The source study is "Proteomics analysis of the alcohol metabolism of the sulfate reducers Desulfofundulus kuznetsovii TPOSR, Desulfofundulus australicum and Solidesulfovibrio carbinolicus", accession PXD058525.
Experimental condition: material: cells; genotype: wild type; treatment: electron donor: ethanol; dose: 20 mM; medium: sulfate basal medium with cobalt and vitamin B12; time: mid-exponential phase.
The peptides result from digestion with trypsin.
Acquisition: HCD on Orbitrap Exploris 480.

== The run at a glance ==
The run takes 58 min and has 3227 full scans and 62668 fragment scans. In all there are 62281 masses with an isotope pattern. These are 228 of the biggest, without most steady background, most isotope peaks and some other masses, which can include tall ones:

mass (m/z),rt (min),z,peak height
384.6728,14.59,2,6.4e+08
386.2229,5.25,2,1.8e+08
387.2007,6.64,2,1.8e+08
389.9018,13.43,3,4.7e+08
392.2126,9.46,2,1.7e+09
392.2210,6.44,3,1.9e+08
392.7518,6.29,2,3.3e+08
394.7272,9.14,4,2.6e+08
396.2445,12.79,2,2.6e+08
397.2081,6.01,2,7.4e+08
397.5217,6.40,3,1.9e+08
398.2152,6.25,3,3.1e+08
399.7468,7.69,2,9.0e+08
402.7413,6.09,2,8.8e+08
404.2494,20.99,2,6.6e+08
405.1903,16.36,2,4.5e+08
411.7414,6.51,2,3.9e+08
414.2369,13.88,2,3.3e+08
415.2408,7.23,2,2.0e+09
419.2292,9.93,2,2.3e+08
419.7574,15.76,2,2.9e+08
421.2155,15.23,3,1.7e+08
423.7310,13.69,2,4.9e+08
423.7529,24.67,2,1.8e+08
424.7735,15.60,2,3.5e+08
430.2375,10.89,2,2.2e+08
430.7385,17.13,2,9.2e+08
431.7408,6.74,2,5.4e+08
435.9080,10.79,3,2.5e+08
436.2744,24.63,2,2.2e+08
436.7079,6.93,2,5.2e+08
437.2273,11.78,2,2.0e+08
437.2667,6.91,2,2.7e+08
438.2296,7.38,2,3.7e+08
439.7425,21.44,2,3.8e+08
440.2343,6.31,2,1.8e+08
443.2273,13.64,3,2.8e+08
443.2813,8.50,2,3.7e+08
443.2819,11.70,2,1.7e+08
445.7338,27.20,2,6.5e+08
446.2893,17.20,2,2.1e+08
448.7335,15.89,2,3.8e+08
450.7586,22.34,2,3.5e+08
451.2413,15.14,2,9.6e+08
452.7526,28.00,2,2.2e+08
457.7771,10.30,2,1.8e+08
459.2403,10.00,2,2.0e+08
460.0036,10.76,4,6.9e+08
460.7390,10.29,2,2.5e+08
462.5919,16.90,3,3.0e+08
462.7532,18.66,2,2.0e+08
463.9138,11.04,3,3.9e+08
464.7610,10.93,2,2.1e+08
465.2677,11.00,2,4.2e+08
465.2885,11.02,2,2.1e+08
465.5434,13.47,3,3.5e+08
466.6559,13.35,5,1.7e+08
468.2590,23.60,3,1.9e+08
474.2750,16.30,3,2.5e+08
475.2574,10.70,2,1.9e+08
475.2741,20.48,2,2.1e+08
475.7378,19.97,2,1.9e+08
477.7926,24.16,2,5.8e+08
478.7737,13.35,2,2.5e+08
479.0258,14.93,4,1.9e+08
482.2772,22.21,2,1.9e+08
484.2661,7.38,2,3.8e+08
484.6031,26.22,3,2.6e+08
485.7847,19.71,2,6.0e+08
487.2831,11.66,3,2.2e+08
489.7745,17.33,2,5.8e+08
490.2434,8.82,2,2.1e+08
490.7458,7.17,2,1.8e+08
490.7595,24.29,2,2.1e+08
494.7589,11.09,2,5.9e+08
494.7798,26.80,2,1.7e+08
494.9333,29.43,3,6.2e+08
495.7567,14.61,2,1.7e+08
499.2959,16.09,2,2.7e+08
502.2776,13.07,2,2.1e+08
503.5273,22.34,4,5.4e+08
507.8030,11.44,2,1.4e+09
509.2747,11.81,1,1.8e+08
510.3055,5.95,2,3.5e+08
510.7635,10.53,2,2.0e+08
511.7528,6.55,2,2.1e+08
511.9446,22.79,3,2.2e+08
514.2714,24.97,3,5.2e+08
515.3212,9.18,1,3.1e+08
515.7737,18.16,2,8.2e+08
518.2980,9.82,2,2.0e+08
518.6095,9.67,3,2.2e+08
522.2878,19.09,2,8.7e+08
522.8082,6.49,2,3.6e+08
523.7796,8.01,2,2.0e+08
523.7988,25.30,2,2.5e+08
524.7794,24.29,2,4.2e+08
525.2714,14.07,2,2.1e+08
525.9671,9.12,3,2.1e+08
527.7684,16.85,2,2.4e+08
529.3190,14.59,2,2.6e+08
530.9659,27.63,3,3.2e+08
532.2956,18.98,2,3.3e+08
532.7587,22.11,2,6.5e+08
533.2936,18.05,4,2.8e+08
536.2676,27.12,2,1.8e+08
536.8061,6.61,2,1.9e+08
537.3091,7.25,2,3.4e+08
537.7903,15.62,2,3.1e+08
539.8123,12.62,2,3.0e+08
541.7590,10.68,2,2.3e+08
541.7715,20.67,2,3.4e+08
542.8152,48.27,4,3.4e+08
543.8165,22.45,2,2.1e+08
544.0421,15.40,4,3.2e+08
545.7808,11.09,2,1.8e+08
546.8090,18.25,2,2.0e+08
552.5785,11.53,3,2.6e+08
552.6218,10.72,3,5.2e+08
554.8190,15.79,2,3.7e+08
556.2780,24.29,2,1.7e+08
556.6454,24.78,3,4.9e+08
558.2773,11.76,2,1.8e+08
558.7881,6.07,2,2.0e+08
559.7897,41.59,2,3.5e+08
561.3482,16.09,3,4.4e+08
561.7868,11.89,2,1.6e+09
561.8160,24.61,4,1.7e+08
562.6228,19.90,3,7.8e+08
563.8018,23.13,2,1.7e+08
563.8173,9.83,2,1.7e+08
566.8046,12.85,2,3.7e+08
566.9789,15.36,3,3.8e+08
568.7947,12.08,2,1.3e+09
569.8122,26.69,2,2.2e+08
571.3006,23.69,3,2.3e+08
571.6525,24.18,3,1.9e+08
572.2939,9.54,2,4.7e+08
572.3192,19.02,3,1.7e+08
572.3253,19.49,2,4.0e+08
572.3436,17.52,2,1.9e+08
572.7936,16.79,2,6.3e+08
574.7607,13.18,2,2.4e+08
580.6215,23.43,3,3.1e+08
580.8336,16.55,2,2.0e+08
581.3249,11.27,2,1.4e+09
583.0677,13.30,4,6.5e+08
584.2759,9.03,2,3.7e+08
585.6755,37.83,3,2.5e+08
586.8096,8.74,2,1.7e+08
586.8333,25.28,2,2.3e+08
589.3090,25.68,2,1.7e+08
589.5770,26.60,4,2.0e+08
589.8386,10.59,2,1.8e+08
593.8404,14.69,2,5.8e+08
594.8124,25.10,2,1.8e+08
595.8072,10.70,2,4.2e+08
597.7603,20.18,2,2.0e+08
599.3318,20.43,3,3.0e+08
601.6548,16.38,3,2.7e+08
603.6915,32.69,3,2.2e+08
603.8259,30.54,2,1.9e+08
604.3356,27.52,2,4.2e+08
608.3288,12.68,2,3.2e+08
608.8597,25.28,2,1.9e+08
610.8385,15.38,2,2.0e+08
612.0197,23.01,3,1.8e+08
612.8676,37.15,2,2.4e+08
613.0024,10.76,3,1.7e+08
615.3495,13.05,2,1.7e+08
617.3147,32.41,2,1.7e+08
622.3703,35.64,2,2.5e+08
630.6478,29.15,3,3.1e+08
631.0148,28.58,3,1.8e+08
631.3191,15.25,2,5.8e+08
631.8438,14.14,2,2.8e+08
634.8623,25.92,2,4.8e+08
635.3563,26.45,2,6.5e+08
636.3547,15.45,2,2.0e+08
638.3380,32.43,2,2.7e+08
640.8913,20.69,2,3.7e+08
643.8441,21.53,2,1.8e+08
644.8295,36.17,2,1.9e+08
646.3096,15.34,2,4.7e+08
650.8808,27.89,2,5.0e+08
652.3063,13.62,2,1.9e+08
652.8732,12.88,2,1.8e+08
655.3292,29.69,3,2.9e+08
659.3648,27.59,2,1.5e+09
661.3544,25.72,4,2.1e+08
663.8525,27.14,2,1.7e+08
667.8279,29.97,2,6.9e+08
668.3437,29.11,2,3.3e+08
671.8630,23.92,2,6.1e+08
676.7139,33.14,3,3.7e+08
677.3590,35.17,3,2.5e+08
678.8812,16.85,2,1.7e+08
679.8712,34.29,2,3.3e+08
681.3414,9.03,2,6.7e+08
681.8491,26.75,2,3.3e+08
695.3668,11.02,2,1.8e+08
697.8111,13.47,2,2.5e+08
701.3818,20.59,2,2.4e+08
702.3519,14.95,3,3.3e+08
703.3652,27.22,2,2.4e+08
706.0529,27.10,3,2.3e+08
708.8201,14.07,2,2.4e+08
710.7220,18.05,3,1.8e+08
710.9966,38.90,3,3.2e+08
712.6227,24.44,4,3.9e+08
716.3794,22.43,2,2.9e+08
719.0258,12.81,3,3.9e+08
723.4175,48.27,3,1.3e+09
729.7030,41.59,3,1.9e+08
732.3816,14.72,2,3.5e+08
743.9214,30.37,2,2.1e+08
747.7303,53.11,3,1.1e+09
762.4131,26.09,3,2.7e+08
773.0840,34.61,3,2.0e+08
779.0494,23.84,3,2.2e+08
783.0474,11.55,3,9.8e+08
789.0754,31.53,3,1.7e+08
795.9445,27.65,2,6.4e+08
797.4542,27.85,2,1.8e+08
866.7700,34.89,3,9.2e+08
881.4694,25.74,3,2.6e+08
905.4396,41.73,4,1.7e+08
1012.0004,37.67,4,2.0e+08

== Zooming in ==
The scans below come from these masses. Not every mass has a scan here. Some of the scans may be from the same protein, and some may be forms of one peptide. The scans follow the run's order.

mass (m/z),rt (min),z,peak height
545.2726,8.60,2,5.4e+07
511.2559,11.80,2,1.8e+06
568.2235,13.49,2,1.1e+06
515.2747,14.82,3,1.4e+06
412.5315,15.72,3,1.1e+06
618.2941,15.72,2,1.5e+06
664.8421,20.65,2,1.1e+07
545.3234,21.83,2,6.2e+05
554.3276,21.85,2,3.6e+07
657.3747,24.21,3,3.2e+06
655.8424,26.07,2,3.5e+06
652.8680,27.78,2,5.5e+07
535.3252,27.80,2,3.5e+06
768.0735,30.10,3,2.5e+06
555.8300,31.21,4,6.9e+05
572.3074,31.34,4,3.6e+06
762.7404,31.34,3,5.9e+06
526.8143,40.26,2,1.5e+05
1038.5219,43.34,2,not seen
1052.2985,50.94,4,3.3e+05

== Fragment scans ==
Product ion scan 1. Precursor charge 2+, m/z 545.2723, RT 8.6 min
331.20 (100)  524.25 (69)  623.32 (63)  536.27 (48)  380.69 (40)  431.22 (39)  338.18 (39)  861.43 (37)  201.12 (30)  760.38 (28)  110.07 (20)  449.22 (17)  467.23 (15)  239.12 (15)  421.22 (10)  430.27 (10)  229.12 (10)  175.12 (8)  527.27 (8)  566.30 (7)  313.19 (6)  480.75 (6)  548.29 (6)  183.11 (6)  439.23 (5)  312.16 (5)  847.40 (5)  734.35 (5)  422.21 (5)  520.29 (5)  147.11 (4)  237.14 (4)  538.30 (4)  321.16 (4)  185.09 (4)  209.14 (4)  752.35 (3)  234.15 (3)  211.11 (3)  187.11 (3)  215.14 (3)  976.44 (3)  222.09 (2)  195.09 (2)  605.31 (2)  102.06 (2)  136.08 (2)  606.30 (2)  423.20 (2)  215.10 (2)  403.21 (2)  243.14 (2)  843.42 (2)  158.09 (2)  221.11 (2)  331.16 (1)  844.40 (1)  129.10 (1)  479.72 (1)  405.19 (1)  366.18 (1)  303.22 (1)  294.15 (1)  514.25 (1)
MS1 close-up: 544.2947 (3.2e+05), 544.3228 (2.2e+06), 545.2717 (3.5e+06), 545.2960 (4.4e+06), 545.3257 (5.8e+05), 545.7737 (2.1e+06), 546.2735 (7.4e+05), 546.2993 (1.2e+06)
Peptide matches:
1) EVTHVGEYR (prob. 0.99)
Protein: Methylthioribose-1-phosphate isomerase (mtnA, A0A4P6HIL0, Solidesulfovibrio carbinolicus)
Assignments:
m/z 175.12: y1 +R
m/z 338.18: y2 +Y
m/z 524.25: y4 +GE
m/z 760.38: y6 +HV
m/z 380.69: y6^2+
m/z 861.43: y7 +T
m/z 431.22: y7^2+
m/z 480.75: y8^2+ +V
m/z 229.12: b2 +EV
m/z 467.23: b4 +TH
m/z 566.30: b5 +V
m/z 623.32: b6 +G
m/z 158.09: y1-NH3
m/z 321.16: y2-NH3
m/z 606.30: y5-NH3
m/z 843.42: y7-H2O
m/z 844.40: y7-NH3
m/z 422.21: y7-H2O^2+
m/z 211.11: b2-H2O
m/z 449.22: b4-H2O
m/z 548.29: b5-H2O
m/z 605.31: b6-H2O
m/z 734.35: b7-H2O
m/z 102.06: a1
m/z 201.12: a2
m/z 439.23: a4
m/z 538.30: a5
m/z 536.27: parent-H2O^2+
m/z 209.14: int(HV-CO)
m/z 221.11: int(TH-H2O)
m/z 237.14: int(HV)
m/z 239.12: int(TH)
m/z 423.20: int(HVGE)
m/z 110.07: imm. H
m/z 136.08: imm. Y

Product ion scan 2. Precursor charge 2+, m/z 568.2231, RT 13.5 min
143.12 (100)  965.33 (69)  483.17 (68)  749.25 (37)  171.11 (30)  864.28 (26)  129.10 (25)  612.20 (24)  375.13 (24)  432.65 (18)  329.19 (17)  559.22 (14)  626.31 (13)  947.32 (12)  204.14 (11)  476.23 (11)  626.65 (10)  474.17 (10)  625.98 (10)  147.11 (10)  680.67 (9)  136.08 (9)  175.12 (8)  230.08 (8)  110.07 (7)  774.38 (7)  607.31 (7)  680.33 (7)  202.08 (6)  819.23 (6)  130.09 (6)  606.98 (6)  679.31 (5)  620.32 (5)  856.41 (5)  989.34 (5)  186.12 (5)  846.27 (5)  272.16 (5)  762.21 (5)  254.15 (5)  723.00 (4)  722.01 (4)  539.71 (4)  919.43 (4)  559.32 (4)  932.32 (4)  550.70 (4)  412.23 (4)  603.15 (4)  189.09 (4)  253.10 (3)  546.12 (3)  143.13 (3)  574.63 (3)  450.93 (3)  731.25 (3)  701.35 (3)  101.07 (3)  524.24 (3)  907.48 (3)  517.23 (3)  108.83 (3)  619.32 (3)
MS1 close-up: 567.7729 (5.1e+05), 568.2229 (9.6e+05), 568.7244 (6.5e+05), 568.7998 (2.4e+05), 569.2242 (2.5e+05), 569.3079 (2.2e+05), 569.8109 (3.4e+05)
Peptide matches: no reliable match

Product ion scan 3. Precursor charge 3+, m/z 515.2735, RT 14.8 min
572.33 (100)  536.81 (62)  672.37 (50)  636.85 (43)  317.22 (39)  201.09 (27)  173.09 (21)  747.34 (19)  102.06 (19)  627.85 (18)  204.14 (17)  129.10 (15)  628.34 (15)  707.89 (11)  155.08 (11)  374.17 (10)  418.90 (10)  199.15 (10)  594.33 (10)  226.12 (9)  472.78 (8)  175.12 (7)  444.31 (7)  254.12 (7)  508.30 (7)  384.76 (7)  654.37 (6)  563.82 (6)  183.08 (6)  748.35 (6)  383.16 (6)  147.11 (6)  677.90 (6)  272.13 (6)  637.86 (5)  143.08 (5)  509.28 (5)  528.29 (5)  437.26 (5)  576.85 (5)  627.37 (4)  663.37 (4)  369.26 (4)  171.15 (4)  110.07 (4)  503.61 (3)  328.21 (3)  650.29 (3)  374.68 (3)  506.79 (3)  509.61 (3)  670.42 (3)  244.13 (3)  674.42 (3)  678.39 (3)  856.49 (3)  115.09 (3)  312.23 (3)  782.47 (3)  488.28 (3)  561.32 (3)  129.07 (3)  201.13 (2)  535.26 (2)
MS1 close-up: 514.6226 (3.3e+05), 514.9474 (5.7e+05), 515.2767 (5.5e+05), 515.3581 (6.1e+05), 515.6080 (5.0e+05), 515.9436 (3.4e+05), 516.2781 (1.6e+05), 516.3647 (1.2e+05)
Peptide matches:
1) EAAEAGAAWKDRLR (prob. 0.99)
Protein: Methylthioribose-1-phosphate isomerase (mtnA, A0A4P6HIL0, Solidesulfovibrio carbinolicus)
Assignments:
m/z 175.12: y1 +R
m/z 444.31: y3 +RL
m/z 437.26: y6^2+ +WKD
m/z 472.78: y7^2+ +A
m/z 536.81: y9^2+ +GA
m/z 572.33: y10^2+ +A
m/z 636.85: y11^2+ +E
m/z 672.37: y12^2+ +A
m/z 707.89: y13^2+ +A
m/z 201.09: b2 +EA
m/z 272.13: b3 +A
m/z 528.29: y9-NH3^2+
m/z 627.85: y11-H2O^2+
m/z 628.34: y11-NH3^2+
m/z 663.37: y12-H2O^2+
m/z 183.08: b2-H2O
m/z 254.12: b3-H2O
m/z 102.06: a1
m/z 173.09: a2
m/z 244.13: a3
m/z 115.09: int(AA-CO)
m/z 129.07: int(AG)
m/z 143.08: int(AA)

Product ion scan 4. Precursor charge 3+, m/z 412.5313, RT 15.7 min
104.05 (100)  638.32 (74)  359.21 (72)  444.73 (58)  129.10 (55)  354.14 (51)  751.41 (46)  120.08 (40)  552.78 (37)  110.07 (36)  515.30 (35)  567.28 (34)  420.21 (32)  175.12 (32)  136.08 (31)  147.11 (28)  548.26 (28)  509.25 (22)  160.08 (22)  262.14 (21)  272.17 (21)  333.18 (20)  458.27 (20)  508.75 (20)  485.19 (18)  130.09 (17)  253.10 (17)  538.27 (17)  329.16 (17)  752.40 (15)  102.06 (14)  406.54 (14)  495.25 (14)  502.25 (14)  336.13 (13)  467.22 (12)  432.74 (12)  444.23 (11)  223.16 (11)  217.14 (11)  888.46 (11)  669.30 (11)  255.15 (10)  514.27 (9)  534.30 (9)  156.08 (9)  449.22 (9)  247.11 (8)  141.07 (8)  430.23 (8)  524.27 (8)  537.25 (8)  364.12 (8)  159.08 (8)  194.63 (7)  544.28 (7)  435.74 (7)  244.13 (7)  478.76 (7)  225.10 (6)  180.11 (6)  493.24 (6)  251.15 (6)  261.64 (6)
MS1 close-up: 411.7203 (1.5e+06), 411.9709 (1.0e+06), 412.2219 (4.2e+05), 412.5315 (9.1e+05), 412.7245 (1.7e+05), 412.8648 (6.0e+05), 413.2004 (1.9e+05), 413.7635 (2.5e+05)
Peptide matches:
1) MTDHIAFSADK (prob. 0.99)
Protein: Methylthioribose-1-phosphate isomerase (mtnA, A0A4P6HIL0, Solidesulfovibrio carbinolicus)
Assignments:
m/z 147.11: y1 +K
m/z 262.14: y2 +D
m/z 333.18: y3 +A
m/z 420.21: y4 +S
m/z 567.28: y5 +F
m/z 638.32: y6 +A
m/z 751.41: y7 +I
m/z 888.46: y8 +H
m/z 444.73: y8^2+
m/z 502.25: y9^2+ +D
m/z 552.78: y10^2+ +T
m/z 485.19: b4
m/z 669.30: b6 +IA
m/z 129.10: y1-H2O
m/z 130.09: y1-NH3
m/z 244.13: y2-H2O
m/z 435.74: y8-H2O^2+
m/z 493.24: y9-H2O^2+
m/z 141.07: int(SA-H2O)
m/z 159.08: int(SA)
m/z 223.16: int(HI-CO)
m/z 225.10: int(DH-CO)
m/z 251.15: int(HI)
m/z 253.10: int(DH)
m/z 336.13: int(TDH-H2O)
m/z 354.14: int(TDH)
m/z 467.22: int(TDHI)
m/z 104.05: imm. M
m/z 110.07: imm. H
m/z 120.08: imm. F
Probable second peptide in the scan: RGDKPFEGEIGVSPR (4+, m/z 411.72): y1 175.12, y2 272.17, b3 329.16, y3 359.21, y4 458.27, y5 515.30

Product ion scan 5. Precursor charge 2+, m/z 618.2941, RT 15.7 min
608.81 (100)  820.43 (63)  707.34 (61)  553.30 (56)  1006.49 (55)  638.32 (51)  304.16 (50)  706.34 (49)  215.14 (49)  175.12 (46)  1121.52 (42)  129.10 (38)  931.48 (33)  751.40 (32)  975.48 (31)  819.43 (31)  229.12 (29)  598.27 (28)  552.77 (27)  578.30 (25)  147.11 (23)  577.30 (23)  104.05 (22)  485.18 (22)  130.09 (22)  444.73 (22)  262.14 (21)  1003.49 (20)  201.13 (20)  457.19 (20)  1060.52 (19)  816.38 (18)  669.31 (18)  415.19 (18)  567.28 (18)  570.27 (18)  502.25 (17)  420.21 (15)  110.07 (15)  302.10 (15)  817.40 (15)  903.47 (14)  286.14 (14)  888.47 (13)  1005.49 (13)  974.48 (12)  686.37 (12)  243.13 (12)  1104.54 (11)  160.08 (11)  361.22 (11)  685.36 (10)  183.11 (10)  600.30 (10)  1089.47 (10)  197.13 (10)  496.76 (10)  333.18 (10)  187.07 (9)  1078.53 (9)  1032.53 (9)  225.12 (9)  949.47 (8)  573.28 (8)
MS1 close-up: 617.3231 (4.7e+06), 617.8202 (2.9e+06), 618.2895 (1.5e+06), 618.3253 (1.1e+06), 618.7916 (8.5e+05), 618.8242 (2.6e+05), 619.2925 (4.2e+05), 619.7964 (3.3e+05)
The same neutral mass as scan 4, at another charge and at about the same time. Shared peaks include scan 4's y4, y5, y6, y7, y8, y8^2+, y9^2+ and y10^2+.
Peptide matches:
1) MTDHIAFSADK (prob. 0.99)
Protein: Methylthioribose-1-phosphate isomerase (mtnA, A0A4P6HIL0, Solidesulfovibrio carbinolicus)
Assignments:
m/z 147.11: y1 +K
m/z 262.14: y2 +D
m/z 333.18: y3 +A
m/z 420.21: y4 +S
m/z 567.28: y5 +F
m/z 638.32: y6 +A
m/z 751.40: y7 +I
m/z 888.47: y8 +H
m/z 444.73: y8^2+
m/z 1003.49: y9 +D
m/z 502.25: y9^2+
m/z 1104.54: y10 +T
m/z 552.77: y10^2+
m/z 485.18: b4
m/z 598.27: b5 +I
m/z 669.31: b6 +A
m/z 816.38: b7 +F
m/z 1089.47: b10 +SAD
m/z 129.10: y1-H2O
m/z 130.09: y1-NH3
m/z 457.19: a4
m/z 570.27: a5
m/z 104.05: imm. M
m/z 110.07: imm. H
Probable second peptide in the scan: LDGEIETDSVR (2+, m/z 617.31): y1 175.12, b2 229.12, b3 286.14, y3 361.22, b4 415.19, y5 577.30, y6 706.34, y7 819.43, y9 1005.49

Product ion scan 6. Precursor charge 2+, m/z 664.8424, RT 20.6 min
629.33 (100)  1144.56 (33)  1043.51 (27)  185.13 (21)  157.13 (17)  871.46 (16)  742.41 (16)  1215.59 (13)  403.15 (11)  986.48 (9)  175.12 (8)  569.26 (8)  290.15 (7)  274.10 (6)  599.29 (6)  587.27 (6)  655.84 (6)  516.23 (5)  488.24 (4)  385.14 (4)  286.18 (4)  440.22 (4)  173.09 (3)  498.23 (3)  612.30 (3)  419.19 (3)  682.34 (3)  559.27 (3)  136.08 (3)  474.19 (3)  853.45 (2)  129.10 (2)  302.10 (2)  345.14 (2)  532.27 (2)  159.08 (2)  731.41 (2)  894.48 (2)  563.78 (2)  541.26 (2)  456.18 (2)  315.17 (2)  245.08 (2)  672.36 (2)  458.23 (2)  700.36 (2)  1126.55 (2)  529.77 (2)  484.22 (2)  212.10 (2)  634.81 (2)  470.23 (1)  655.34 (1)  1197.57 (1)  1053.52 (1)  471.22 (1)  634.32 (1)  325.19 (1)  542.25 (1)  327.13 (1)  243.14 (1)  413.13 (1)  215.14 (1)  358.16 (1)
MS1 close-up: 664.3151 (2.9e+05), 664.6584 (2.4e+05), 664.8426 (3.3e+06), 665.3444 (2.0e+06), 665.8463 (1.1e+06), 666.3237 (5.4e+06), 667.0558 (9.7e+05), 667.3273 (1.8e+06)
Peptide matches:
1) IATGDEIPIEDR (prob. 0.99)
Protein: Methylthioribose-1-phosphate isomerase (mtnA, A0A4P6HIL0, Solidesulfovibrio carbinolicus)
Assignments:
m/z 175.12: y1 +R
m/z 290.15: y2 +D
m/z 419.19: y3 +E
m/z 532.27: y4 +I
m/z 629.33: y5 +P
m/z 742.41: y6 +I
m/z 871.46: y7 +E
m/z 986.48: y8 +D
m/z 1043.51: y9 +G
m/z 1144.56: y10 +T
m/z 1215.59: y11 +A
m/z 185.13: b2 +IA
m/z 286.18: b3 +T
m/z 458.23: b5 +GD
m/z 587.27: b6 +E
m/z 700.36: b7 +I
m/z 612.30: y5-NH3
m/z 853.45: y7-H2O
m/z 1126.55: y10-H2O
m/z 563.78: y10-H2O^2+
m/z 599.29: y11-H2O^2+
m/z 325.19: b4-H2O
m/z 440.22: b5-H2O
m/z 569.26: b6-H2O
m/z 682.34: b7-H2O
m/z 157.13: a2
m/z 559.27: a6
m/z 672.36: a7
m/z 655.84: parent-H2O^2+
m/z 159.08: int(TG)
m/z 173.09: int(AT)
m/z 215.14: int(EI-CO)
m/z 243.14: int(EI)
m/z 245.08: int(DE)
m/z 274.10: int(TGD)
m/z 302.10: int(GDE)
m/z 345.14: int(ATGD)
m/z 358.16: int(DEI)
m/z 403.15: int(TGDE)

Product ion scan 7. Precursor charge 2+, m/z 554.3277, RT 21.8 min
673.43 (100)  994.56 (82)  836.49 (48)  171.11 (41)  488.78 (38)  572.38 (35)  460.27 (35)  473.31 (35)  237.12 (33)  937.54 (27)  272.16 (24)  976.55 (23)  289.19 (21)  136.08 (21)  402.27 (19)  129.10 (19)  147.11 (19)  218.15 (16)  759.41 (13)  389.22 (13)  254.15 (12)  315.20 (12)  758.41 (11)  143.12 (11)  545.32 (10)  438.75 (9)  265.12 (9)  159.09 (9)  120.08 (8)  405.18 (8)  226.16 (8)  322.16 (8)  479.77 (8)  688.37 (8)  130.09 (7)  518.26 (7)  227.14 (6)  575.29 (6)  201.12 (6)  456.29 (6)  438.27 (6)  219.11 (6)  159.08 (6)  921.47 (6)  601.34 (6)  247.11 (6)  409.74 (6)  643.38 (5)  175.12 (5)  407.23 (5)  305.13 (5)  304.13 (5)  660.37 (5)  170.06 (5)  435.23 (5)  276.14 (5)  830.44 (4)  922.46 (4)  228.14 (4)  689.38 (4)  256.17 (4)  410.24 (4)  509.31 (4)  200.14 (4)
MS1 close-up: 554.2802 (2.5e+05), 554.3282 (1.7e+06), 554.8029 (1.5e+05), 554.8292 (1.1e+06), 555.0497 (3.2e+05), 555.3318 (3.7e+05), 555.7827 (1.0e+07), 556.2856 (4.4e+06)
Peptide matches:
1) IGTYTVALAAK (prob. 0.99)
Protein: Methylthioribose-1-phosphate isomerase (mtnA, A0A4P6HIL0, Solidesulfovibrio carbinolicus)
Assignments:
m/z 147.11: y1 +K
m/z 218.15: y2 +A
m/z 289.19: y3 +A
m/z 402.27: y4 +L
m/z 473.31: y5 +A
m/z 572.38: y6 +V
m/z 673.43: y7 +T
m/z 836.49: y8 +Y
m/z 937.54: y9 +T
m/z 994.56: y10 +G
m/z 171.11: b2 +IG
m/z 272.16: b3 +T
m/z 435.23: b4 +Y
m/z 129.10: y1-H2O
m/z 130.09: y1-NH3
m/z 200.14: y2-H2O
m/z 201.12: y2-NH3
m/z 456.29: y5-NH3
m/z 409.74: y8-H2O^2+
m/z 410.24: y8-NH3^2+
m/z 460.27: y9-H2O^2+
m/z 976.55: y10-H2O
m/z 488.78: y10-H2O^2+
m/z 254.15: b3-H2O
m/z 518.26: b5-H2O
m/z 688.37: b7-H2O
m/z 143.12: a2
m/z 407.23: a4
m/z 545.32: parent-H2O^2+
m/z 159.08: int(GT)
m/z 237.12: int(TY-CO)
m/z 247.11: int(TY-H2O)
m/z 256.17: int(ALA)
m/z 265.12: int(TY)
m/z 136.08: imm. Y

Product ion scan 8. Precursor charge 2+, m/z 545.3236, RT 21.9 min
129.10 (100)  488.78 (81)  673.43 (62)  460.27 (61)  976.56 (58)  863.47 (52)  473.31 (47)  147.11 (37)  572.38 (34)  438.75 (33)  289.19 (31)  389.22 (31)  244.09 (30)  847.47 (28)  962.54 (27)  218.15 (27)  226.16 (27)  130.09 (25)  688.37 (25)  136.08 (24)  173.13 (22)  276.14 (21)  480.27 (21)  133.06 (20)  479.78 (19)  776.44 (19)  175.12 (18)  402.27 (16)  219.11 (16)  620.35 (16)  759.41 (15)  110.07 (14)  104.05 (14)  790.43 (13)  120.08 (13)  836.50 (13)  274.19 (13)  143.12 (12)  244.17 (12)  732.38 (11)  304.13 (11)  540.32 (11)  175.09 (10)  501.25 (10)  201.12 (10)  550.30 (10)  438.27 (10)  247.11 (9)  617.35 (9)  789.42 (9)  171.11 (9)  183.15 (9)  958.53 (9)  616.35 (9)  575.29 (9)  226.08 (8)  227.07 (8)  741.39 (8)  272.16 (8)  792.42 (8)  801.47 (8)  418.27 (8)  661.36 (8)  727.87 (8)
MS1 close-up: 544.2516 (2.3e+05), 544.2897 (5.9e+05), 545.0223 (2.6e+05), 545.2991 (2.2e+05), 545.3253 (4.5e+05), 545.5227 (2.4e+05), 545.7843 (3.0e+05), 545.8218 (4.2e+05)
Compared with scan 7, this peptide measures about 18.01 Da lighter. Recurring here: scan 7's y1, y2, y3, y4, y5, y6, y7 and y8. Moved by the same mass: that scan's y10 to 976.56.
Peptide matches:
1) IGT(-18.01)YTVALAAK (prob. 0.90)
Protein: Methylthioribose-1-phosphate isomerase (mtnA, A0A4P6HIL0, Solidesulfovibrio carbinolicus)
Assignments:
m/z 147.11: y1 +K
m/z 218.15: y2 +A
m/z 289.19: y3 +A
m/z 402.27: y4 +L
m/z 473.31: y5 +A
m/z 572.38: y6 +V
m/z 673.43: y7 +T
m/z 836.50: y8 +Y
m/z 460.27: y9^2+ +T(-18.01)
m/z 976.56: y10 +G
m/z 488.78: y10^2+
m/z 171.11: b2 +IG
m/z 688.37: b7
m/z 801.47: b8 +L
m/z 129.10: y1-H2O
m/z 130.09: y1-NH3
m/z 201.12: y2-NH3
m/z 272.16: y3-NH3
m/z 479.78: y10-H2O^2+
m/z 143.12: a2
m/z 226.16: a3
m/z 219.11: int(T(-18.01)Y-CO)
m/z 247.11: int(T(-18.01)Y)
m/z 304.13: int(GT(-18.01)Y)
m/z 136.08: imm. Y
m/z 480.27: y10-H2O^2+ isotope

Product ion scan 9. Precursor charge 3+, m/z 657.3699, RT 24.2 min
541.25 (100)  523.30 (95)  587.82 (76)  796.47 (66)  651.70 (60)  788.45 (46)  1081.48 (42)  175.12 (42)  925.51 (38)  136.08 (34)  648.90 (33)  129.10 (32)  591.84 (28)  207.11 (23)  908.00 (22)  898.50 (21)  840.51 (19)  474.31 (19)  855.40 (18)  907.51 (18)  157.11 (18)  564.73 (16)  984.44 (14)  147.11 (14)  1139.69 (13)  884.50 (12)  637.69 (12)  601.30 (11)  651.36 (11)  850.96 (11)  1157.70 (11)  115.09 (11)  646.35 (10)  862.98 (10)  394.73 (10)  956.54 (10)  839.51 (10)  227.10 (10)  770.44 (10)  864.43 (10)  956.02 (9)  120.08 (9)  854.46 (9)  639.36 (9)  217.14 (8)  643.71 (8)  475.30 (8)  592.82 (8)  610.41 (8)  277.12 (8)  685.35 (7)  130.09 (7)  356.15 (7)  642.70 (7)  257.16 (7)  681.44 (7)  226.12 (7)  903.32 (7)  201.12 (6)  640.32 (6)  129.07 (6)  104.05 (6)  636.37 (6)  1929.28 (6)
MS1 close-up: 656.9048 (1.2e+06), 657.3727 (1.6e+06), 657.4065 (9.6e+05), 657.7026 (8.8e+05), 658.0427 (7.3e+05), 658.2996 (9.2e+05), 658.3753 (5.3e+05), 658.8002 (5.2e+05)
Peptide matches:
1) RIQVIADETRPFLQGAR (prob. 0.90)
Protein: Methylthioribose-1-phosphate isomerase (mtnA, A0A4P6HIL0, Solidesulfovibrio carbinolicus)
Assignments:
m/z 175.12: y1 +R
m/z 788.45: y7
m/z 394.73: y7^2+
m/z 523.30: y9^2+ +TR
m/z 587.82: y10^2+ +E
m/z 850.96: y15^2+
m/z 907.51: y16^2+ +I
m/z 610.41: b5
m/z 681.44: b6 +A
m/z 796.47: b7 +D
m/z 925.51: b8 +E
m/z 591.84: b10^2+ +TR
m/z 770.44: b13^2+ +PFL
m/z 862.98: b15^2+ +QG
m/z 898.50: b16^2+ +A
m/z 157.11: y1-H2O
m/z 854.46: b15-NH3^2+
m/z 651.36: parent-H2O^3+
m/z 651.70: parent-NH3^3+
m/z 129.07: int(GA)
m/z 120.08: imm. F
m/z 908.00: y16^2+ isotope

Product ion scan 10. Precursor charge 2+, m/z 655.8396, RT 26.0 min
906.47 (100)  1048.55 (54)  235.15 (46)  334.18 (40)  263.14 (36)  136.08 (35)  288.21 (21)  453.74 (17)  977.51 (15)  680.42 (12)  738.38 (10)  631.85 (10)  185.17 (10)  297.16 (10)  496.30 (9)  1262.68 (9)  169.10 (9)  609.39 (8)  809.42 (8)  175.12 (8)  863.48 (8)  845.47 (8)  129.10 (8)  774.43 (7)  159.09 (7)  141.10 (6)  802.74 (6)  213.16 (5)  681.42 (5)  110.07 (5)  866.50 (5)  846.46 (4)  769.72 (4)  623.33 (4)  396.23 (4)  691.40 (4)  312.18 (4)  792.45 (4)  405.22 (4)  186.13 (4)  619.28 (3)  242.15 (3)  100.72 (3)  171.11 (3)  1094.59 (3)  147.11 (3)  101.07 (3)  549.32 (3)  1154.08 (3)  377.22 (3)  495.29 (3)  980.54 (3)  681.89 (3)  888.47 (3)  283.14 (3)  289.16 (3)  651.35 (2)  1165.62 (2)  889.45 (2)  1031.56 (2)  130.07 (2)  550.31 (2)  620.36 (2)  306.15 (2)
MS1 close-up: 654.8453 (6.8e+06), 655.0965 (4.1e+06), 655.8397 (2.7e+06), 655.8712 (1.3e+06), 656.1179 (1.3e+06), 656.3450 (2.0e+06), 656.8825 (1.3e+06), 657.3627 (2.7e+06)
Peptide matches:
1) YVAAPASTFDLR (prob. 0.90)
Protein: Methylthioribose-1-phosphate isomerase (mtnA, A0A4P6HIL0, Solidesulfovibrio carbinolicus)
Assignments:
m/z 175.12: y1 +R
m/z 288.21: y2 +L
m/z 651.35: y5 +TFD
m/z 738.38: y6 +S
m/z 809.42: y7 +A
m/z 906.47: y8 +P
m/z 453.74: y8^2+
m/z 977.51: y9 +A
m/z 1048.55: y10 +A
m/z 263.14: b2 +YV
m/z 334.18: b3 +A
m/z 405.22: b4 +A
m/z 888.47: y8-H2O
m/z 889.45: y8-NH3
m/z 235.15: a2
m/z 377.22: a4
m/z 141.10: int(AP-CO)
m/z 169.10: int(AP)
m/z 171.11: int(VA)
m/z 242.15: int(VAA)
m/z 619.28: int(PASTFD)
m/z 136.08: imm. Y

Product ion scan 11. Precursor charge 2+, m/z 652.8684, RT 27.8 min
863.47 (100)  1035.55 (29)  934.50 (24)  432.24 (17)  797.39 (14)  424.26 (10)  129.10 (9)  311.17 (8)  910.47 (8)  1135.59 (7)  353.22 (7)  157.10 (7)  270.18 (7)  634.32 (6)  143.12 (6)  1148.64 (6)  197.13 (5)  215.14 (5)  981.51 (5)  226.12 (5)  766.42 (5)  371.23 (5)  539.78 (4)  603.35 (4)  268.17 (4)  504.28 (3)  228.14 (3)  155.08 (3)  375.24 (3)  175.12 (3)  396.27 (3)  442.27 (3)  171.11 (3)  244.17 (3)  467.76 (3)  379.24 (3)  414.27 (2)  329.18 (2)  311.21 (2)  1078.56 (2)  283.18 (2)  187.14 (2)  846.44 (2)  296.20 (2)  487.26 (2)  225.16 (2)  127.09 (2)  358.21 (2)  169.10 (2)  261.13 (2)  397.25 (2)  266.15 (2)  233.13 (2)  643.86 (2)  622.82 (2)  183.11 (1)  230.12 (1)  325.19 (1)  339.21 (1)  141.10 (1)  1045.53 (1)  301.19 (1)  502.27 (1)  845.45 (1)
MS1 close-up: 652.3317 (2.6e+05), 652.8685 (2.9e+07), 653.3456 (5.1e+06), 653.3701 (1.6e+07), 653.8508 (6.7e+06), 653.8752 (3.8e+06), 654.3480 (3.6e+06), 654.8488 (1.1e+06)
Peptide matches:
1) GVLTAPYVESIR (prob. 0.99)
Protein: Methylthioribose-1-phosphate isomerase (mtnA, A0A4P6HIL0, Solidesulfovibrio carbinolicus)
Assignments:
m/z 175.12: y1 +R
m/z 375.24: y3 +SI
m/z 504.28: y4 +E
m/z 603.35: y5 +V
m/z 766.42: y6 +Y
m/z 863.47: y7 +P
m/z 432.24: y7^2+
m/z 934.50: y8 +A
m/z 467.76: y8^2+
m/z 1035.55: y9 +T
m/z 1148.64: y10 +L
m/z 157.10: b2 +GV
m/z 270.18: b3 +L
m/z 371.23: b4 +T
m/z 442.27: b5 +A
m/z 358.21: y3-NH3
m/z 487.26: y4-NH3
m/z 845.45: y7-H2O
m/z 846.44: y7-NH3
m/z 353.22: b4-H2O
m/z 424.26: b5-H2O
m/z 129.10: a2
m/z 414.27: a5
m/z 643.86: parent-H2O^2+
m/z 141.10: int(AP-CO)
m/z 169.10: int(AP)
m/z 187.14: int(LT-CO)
m/z 197.13: int(LT-H2O)
m/z 215.14: int(LT)
m/z 233.13: int(PY-CO)
m/z 261.13: int(PY)
Probable second peptide in the scan: AVGPALYFENPK (2+, m/z 653.35): b2 171.11, b3 228.14, y2 244.17, b4 325.19, y5 634.32, y6 797.39, y7 910.47, y8 981.51, y9 1078.56, y10 1135.59

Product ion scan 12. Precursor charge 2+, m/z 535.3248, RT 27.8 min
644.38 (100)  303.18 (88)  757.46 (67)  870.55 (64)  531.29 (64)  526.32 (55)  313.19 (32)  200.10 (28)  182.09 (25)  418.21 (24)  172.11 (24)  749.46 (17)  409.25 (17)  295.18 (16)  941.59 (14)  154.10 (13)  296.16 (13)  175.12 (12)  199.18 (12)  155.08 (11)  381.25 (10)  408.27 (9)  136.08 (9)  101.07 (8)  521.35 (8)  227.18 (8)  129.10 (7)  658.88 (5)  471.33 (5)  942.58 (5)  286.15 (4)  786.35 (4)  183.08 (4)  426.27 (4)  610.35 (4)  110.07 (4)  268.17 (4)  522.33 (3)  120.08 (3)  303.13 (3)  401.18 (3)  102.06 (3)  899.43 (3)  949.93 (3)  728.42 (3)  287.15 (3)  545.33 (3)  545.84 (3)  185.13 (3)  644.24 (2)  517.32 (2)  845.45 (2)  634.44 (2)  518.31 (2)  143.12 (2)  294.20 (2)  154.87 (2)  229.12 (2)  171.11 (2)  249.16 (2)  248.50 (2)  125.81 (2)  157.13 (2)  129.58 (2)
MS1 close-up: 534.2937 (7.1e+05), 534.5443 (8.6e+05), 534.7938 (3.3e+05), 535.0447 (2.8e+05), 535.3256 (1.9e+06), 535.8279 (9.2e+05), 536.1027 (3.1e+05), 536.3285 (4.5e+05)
Peptide matches:
1) QALLLLDQR (prob. 0.99)
Protein: Methylthioribose-1-phosphate isomerase (mtnA, A0A4P6HIL0, Solidesulfovibrio carbinolicus)
Assignments:
m/z 175.12: y1 +R
m/z 303.18: y2 +Q
m/z 418.21: y3 +D
m/z 531.29: y4 +L
m/z 644.38: y5 +L
m/z 757.46: y6 +L
m/z 870.55: y7 +L
m/z 941.59: y8 +A
m/z 200.10: b2 +QA
m/z 313.19: b3 +L
m/z 426.27: b4 +L
m/z 286.15: y2-NH3
m/z 401.18: y3-NH3
m/z 182.09: b2-H2O
m/z 183.08: b2-NH3
m/z 295.18: b3-H2O
m/z 296.16: b3-NH3
m/z 408.27: b4-H2O
m/z 409.25: b4-NH3
m/z 521.35: b5-H2O
m/z 522.33: b5-NH3
m/z 634.44: b6-H2O
m/z 749.46: b7-H2O
m/z 101.07: a1
m/z 172.11: a2
m/z 526.32: parent-H2O^2+
m/z 157.13: int(AL-CO)
m/z 185.13: int(AL)
m/z 199.18: int(LL-CO)
m/z 227.18: int(LL)
m/z 229.12: int(LD)

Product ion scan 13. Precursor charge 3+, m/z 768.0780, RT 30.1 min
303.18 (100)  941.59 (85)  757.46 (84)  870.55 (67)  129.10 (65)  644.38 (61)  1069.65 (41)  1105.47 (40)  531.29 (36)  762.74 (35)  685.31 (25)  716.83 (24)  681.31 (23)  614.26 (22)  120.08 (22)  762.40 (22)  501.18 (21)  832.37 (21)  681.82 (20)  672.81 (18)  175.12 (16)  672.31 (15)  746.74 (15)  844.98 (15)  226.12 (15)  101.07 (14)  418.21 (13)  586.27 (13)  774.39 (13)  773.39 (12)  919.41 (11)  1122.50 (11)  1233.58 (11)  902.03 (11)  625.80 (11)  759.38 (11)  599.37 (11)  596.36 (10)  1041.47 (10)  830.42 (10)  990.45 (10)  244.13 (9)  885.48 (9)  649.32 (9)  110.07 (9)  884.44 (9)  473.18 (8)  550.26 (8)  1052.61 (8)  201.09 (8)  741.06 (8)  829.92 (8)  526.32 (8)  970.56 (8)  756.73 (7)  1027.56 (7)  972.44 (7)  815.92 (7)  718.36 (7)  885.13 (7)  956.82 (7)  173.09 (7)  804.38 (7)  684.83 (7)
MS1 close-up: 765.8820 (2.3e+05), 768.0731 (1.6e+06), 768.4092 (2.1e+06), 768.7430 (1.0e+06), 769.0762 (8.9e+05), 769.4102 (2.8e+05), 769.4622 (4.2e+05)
Against scan 12, this peptide measures about 1232.58 Da heavier. Shared peaks include that scan's y1, y2, y3, y4, y5, y6, y7 and y8.
Peptide matches:
1) M(+15.99)TDHIAFSADKQALLLLDQR (prob. 0.90)
Protein: Methylthioribose-1-phosphate isomerase (mtnA, A0A4P6HIL0, Solidesulfovibrio carbinolicus)
Assignments:
m/z 175.12: y1 +R
m/z 303.18: y2 +Q
m/z 418.21: y3 +D
m/z 531.29: y4 +L
m/z 644.38: y5 +L
m/z 757.46: y6 +L
m/z 870.55: y7 +L
m/z 941.59: y8 +A
m/z 1069.65: y9 +Q
m/z 599.37: y10^2+ +K
m/z 844.98: y15^2+
m/z 1027.56: y18^2+ +DHI
m/z 501.18: b4
m/z 614.26: b5 +I
m/z 685.31: b6 +A
m/z 832.37: b7 +F
m/z 919.41: b8 +S
m/z 990.45: b9 +A
m/z 1105.47: b10 +D
m/z 1233.58: b11 +K
m/z 681.31: b12^2+ +Q
m/z 716.83: b13^2+ +A
m/z 773.39: b14^2+ +L
m/z 829.92: b15^2+ +L
m/z 1052.61: y9-NH3
m/z 526.32: y9-H2O^2+
m/z 550.26: b5-CH4SO
m/z 972.44: b9-H2O
m/z 1041.47: b10-CH4SO
m/z 672.31: b12-H2O^2+
m/z 672.81: b12-NH3^2+
m/z 473.18: a4
m/z 586.27: a5
m/z 804.38: a7
m/z 746.74: parent-CH4SO^3+
m/z 762.40: parent-NH3^3+
m/z 244.13: int(DK)
m/z 101.07: imm. Q
m/z 110.07: imm. H
m/z 120.08: imm. F
m/z 762.74: parent-NH3^3+ isotope
m/z 830.42: b15^2+ isotope

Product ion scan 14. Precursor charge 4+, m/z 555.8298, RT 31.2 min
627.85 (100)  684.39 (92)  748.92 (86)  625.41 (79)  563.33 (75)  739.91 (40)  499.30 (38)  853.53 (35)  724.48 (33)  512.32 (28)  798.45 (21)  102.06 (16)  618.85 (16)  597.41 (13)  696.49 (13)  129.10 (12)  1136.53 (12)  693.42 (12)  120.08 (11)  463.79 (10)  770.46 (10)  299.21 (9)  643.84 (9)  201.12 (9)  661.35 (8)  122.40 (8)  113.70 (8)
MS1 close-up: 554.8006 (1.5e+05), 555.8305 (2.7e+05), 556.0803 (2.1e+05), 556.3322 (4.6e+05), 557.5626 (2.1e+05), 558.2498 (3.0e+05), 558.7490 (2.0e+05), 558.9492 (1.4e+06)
Peptide matches:
1) LRELLVELEQARPTAVNLR (prob. 0.99)
Protein: Methylthioribose-1-phosphate isomerase (mtnA, A0A4P6HIL0, Solidesulfovibrio carbinolicus)
Assignments:
m/z 770.46: y7
m/z 463.79: y8^2+ +R
m/z 499.30: y9^2+ +A
m/z 563.33: y10^2+ +Q
m/z 627.85: y11^2+ +E
m/z 684.39: y12^2+ +L
m/z 748.92: y13^2+ +E
m/z 798.45: y14^2+ +V
m/z 512.32: b4
m/z 625.41: b5 +L
m/z 724.48: b6 +V
m/z 853.53: b7 +E
m/z 618.85: y11-H2O^2+
m/z 739.91: y13-H2O^2+
m/z 597.41: a5
m/z 102.06: imm. E

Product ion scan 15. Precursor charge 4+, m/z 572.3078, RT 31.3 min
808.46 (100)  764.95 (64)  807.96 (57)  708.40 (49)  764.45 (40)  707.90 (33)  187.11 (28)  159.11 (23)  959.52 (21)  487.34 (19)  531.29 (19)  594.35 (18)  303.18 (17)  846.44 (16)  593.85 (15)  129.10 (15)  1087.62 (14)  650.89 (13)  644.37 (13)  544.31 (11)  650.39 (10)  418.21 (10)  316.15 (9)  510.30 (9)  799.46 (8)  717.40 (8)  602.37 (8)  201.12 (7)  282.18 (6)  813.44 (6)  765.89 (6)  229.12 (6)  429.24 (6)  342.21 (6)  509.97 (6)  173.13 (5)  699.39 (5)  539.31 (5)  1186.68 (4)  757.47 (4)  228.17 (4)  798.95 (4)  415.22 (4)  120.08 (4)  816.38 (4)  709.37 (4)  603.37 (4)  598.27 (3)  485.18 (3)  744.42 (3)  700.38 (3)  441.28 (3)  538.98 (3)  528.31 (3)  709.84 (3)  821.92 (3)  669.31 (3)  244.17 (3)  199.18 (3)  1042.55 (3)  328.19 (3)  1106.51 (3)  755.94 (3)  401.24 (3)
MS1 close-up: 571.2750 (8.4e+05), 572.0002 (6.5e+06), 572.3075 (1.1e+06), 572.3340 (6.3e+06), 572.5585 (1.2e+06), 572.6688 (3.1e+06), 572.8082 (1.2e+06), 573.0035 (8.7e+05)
Against scan 13, the neutral mass is about 16.01 Da lighter. Shared peaks include scan 13's y2, y3, y4, y5 and y6. Shifted by that mass, divided by the ion's charge: scan 13's b6 to 669.31, b7 to 816.38, b15^2+ to 821.92.
Peptide matches:
1) MTDHIAFSADKQALLLLDQR (prob. 0.90)
Protein: Methylthioribose-1-phosphate isomerase (mtnA, A0A4P6HIL0, Solidesulfovibrio carbinolicus)
Assignments:
m/z 303.18: y2 +QR
m/z 418.21: y3 +D
m/z 531.29: y4 +L
m/z 644.37: y5 +L
m/z 757.47: y6 +L
m/z 485.18: b4
m/z 598.27: b5 +I
m/z 669.31: b6 +A
m/z 816.38: b7 +F
m/z 821.92: b15^2+
m/z 120.08: imm. F
Probable second peptide in the scan: VSLDIVKIEDDLRAK (3+, m/z 572.00): b2 187.11, b4 415.22, y4 487.34, b5 528.31, y5 602.37, y6 717.40, y7 846.44, y8 959.52, y9 1087.62, y10 1186.68

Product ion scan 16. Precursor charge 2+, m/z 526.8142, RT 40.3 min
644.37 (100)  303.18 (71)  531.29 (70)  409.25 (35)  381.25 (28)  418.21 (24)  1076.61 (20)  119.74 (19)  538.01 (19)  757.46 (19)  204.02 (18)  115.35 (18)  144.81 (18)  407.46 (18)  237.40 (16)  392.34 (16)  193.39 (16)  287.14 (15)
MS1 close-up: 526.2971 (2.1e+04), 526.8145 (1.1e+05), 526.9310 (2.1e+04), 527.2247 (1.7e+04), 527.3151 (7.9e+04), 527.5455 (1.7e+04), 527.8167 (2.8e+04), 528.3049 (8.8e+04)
Compared with scan 12, the neutral mass is about 17.02 Da lighter. Shared peaks include scan 12's y2, y3, y4, y5 and y6. Shifted by that mass: that scan's b4 to 409.25.
Peptide matches:
1) (-17.03)-QALLLLDQR (prob. 0.99)
Protein: Methylthioribose-1-phosphate isomerase (mtnA, A0A4P6HIL0, Solidesulfovibrio carbinolicus)
Assignments:
m/z 303.18: y2 +QR
m/z 418.21: y3 +D
m/z 531.29: y4 +L
m/z 644.37: y5 +L
m/z 757.46: y6 +L
m/z 409.25: b4
m/z 381.25: a4

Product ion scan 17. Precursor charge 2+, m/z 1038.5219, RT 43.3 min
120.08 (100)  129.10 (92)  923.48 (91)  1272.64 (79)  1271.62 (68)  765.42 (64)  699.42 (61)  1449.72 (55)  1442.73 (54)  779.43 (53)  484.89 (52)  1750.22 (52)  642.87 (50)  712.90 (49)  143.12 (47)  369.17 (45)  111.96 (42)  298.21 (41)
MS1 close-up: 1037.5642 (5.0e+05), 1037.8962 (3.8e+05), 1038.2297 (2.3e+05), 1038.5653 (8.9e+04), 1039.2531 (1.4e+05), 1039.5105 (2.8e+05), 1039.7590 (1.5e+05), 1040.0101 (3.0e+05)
Peptide matches: no reliable match

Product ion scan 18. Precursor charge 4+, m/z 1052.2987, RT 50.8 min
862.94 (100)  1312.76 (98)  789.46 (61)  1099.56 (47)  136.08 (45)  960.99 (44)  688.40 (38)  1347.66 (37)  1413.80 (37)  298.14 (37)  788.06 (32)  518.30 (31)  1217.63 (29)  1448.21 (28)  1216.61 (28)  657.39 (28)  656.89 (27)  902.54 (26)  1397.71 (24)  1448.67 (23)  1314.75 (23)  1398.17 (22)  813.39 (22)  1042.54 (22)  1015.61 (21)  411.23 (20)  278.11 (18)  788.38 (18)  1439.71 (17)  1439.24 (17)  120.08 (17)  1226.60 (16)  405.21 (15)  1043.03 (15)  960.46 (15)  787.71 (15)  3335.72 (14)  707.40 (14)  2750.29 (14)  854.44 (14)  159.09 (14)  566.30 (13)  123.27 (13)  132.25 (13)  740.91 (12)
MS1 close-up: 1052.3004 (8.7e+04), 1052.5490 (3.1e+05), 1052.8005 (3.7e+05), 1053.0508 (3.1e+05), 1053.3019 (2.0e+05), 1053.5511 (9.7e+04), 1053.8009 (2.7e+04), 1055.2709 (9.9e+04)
Peptide matches:
1) EVTHVGEYRITPENVPVYNYAFDVTPAELITGIITER (prob. 0.90)
Protein: Methylthioribose-1-phosphate isomerase (mtnA, A0A4P6HIL0, Solidesulfovibrio carbinolicus)
Assignments:
m/z 405.21: y3 +TER
m/z 518.30: y4 +I
m/z 688.40: y6 +GI
m/z 789.46: y7 +T
m/z 902.54: y8 +I
m/z 1015.61: y9 +L
m/z 1312.76: y12 +PAE
m/z 656.89: y12^2+
m/z 1413.80: y13 +T
m/z 707.40: y13^2+
m/z 566.30: b5
m/z 813.39: b14^2+
m/z 862.94: b15^2+ +V
m/z 960.99: b17^2+ +PV
m/z 1042.54: b18^2+ +Y
m/z 1099.56: b19^2+ +N
m/z 787.71: b20^3+ +Y
m/z 1216.61: b21^2+ +A
m/z 1347.66: b23^2+ +FD
m/z 854.44: b15-NH3^2+
m/z 278.11: int(YN)
m/z 298.14: int(PAE)
m/z 411.23: int(PAEL)
m/z 120.08: imm. F
m/z 136.08: imm. Y
m/z 657.39: y12^2+ isotope

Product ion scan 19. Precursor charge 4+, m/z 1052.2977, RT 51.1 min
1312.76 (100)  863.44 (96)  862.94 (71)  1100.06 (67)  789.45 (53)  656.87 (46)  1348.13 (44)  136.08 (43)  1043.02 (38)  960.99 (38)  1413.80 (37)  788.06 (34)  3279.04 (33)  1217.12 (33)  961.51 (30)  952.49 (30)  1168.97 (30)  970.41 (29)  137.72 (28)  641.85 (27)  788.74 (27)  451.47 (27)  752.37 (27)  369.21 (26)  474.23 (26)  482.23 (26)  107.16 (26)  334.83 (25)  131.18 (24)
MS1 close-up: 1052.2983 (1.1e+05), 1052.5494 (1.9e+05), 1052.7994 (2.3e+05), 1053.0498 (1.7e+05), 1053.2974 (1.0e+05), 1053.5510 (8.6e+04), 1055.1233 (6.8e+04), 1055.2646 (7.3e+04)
The same precursor as scan 18 and at about the same time. Shared peaks include that scan's b15^2+, b17^2+, y7, y12, y12^2+ and y13.
Peptide matches:
1) EVTHVGEYRITPENVPVYNYAFDVTPAELITGIITER (prob. 0.60)
Protein: Methylthioribose-1-phosphate isomerase (mtnA, A0A4P6HIL0, Solidesulfovibrio carbinolicus), if the peptide is right
Assignments:
m/z 789.45: y7
m/z 1312.76: y12
m/z 656.87: y12^2+
m/z 1413.80: y13 +T
m/z 752.37: b7
m/z 862.94: b15^2+
m/z 960.99: b17^2+ +PV
m/z 952.49: b17-NH3^2+
m/z 369.21: int(VTPA)
m/z 474.23: int(PVYN)
m/z 136.08: imm. Y
m/z 863.44: b15^2+ isotope

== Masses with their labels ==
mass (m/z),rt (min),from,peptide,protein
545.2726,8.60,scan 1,EVTHVGEYR,mtnA
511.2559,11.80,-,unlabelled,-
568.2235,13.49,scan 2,unlabelled,-
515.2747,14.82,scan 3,EAAEAGAAWKDRLR,mtnA
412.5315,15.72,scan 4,MTDHIAFSADK,mtnA
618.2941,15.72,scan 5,MTDHIAFSADK,mtnA
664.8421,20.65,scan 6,IATGDEIPIEDR,mtnA
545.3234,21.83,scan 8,IGT(-18.01)YTVALAAK,mtnA
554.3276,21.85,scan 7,IGTYTVALAAK,mtnA
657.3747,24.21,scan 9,RIQVIADETRPFLQGAR,mtnA
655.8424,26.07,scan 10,YVAAPASTFDLR,mtnA
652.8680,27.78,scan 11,GVLTAPYVESIR,mtnA
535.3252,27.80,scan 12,QALLLLDQR,mtnA
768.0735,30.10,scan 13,M(+15.99)TDHIAFSADKQALLLLDQR,mtnA
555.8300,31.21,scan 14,LRELLVELEQARPTAVNLR,mtnA
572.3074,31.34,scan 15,MTDHIAFSADKQALLLLDQR,mtnA
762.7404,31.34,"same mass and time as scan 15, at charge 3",MTDHIAFSADKQALLLLDQR,mtnA
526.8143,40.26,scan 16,(-17.03)-QALLLLDQR,mtnA
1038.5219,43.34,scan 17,unlabelled,-
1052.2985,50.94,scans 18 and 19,EVTHVGEYRITPENVPVYNYAFDVTPAELITGIITER,mtnA

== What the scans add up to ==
- Scans 1, 3, 4, 5, 6, 7, 8, 9, 10, 11, 12, 13, 14, 15, 16 and 18: 12 peptides of Methylthioribose-1-phosphate isomerase (mtnA, A0A4P6HIL0, Solidesulfovibrio carbinolicus). These scans cover residues 1-20, 66-96, 183-199, 249-259, 266-289 and 293-341 of its 347 residues. Scan 19 may belong here too.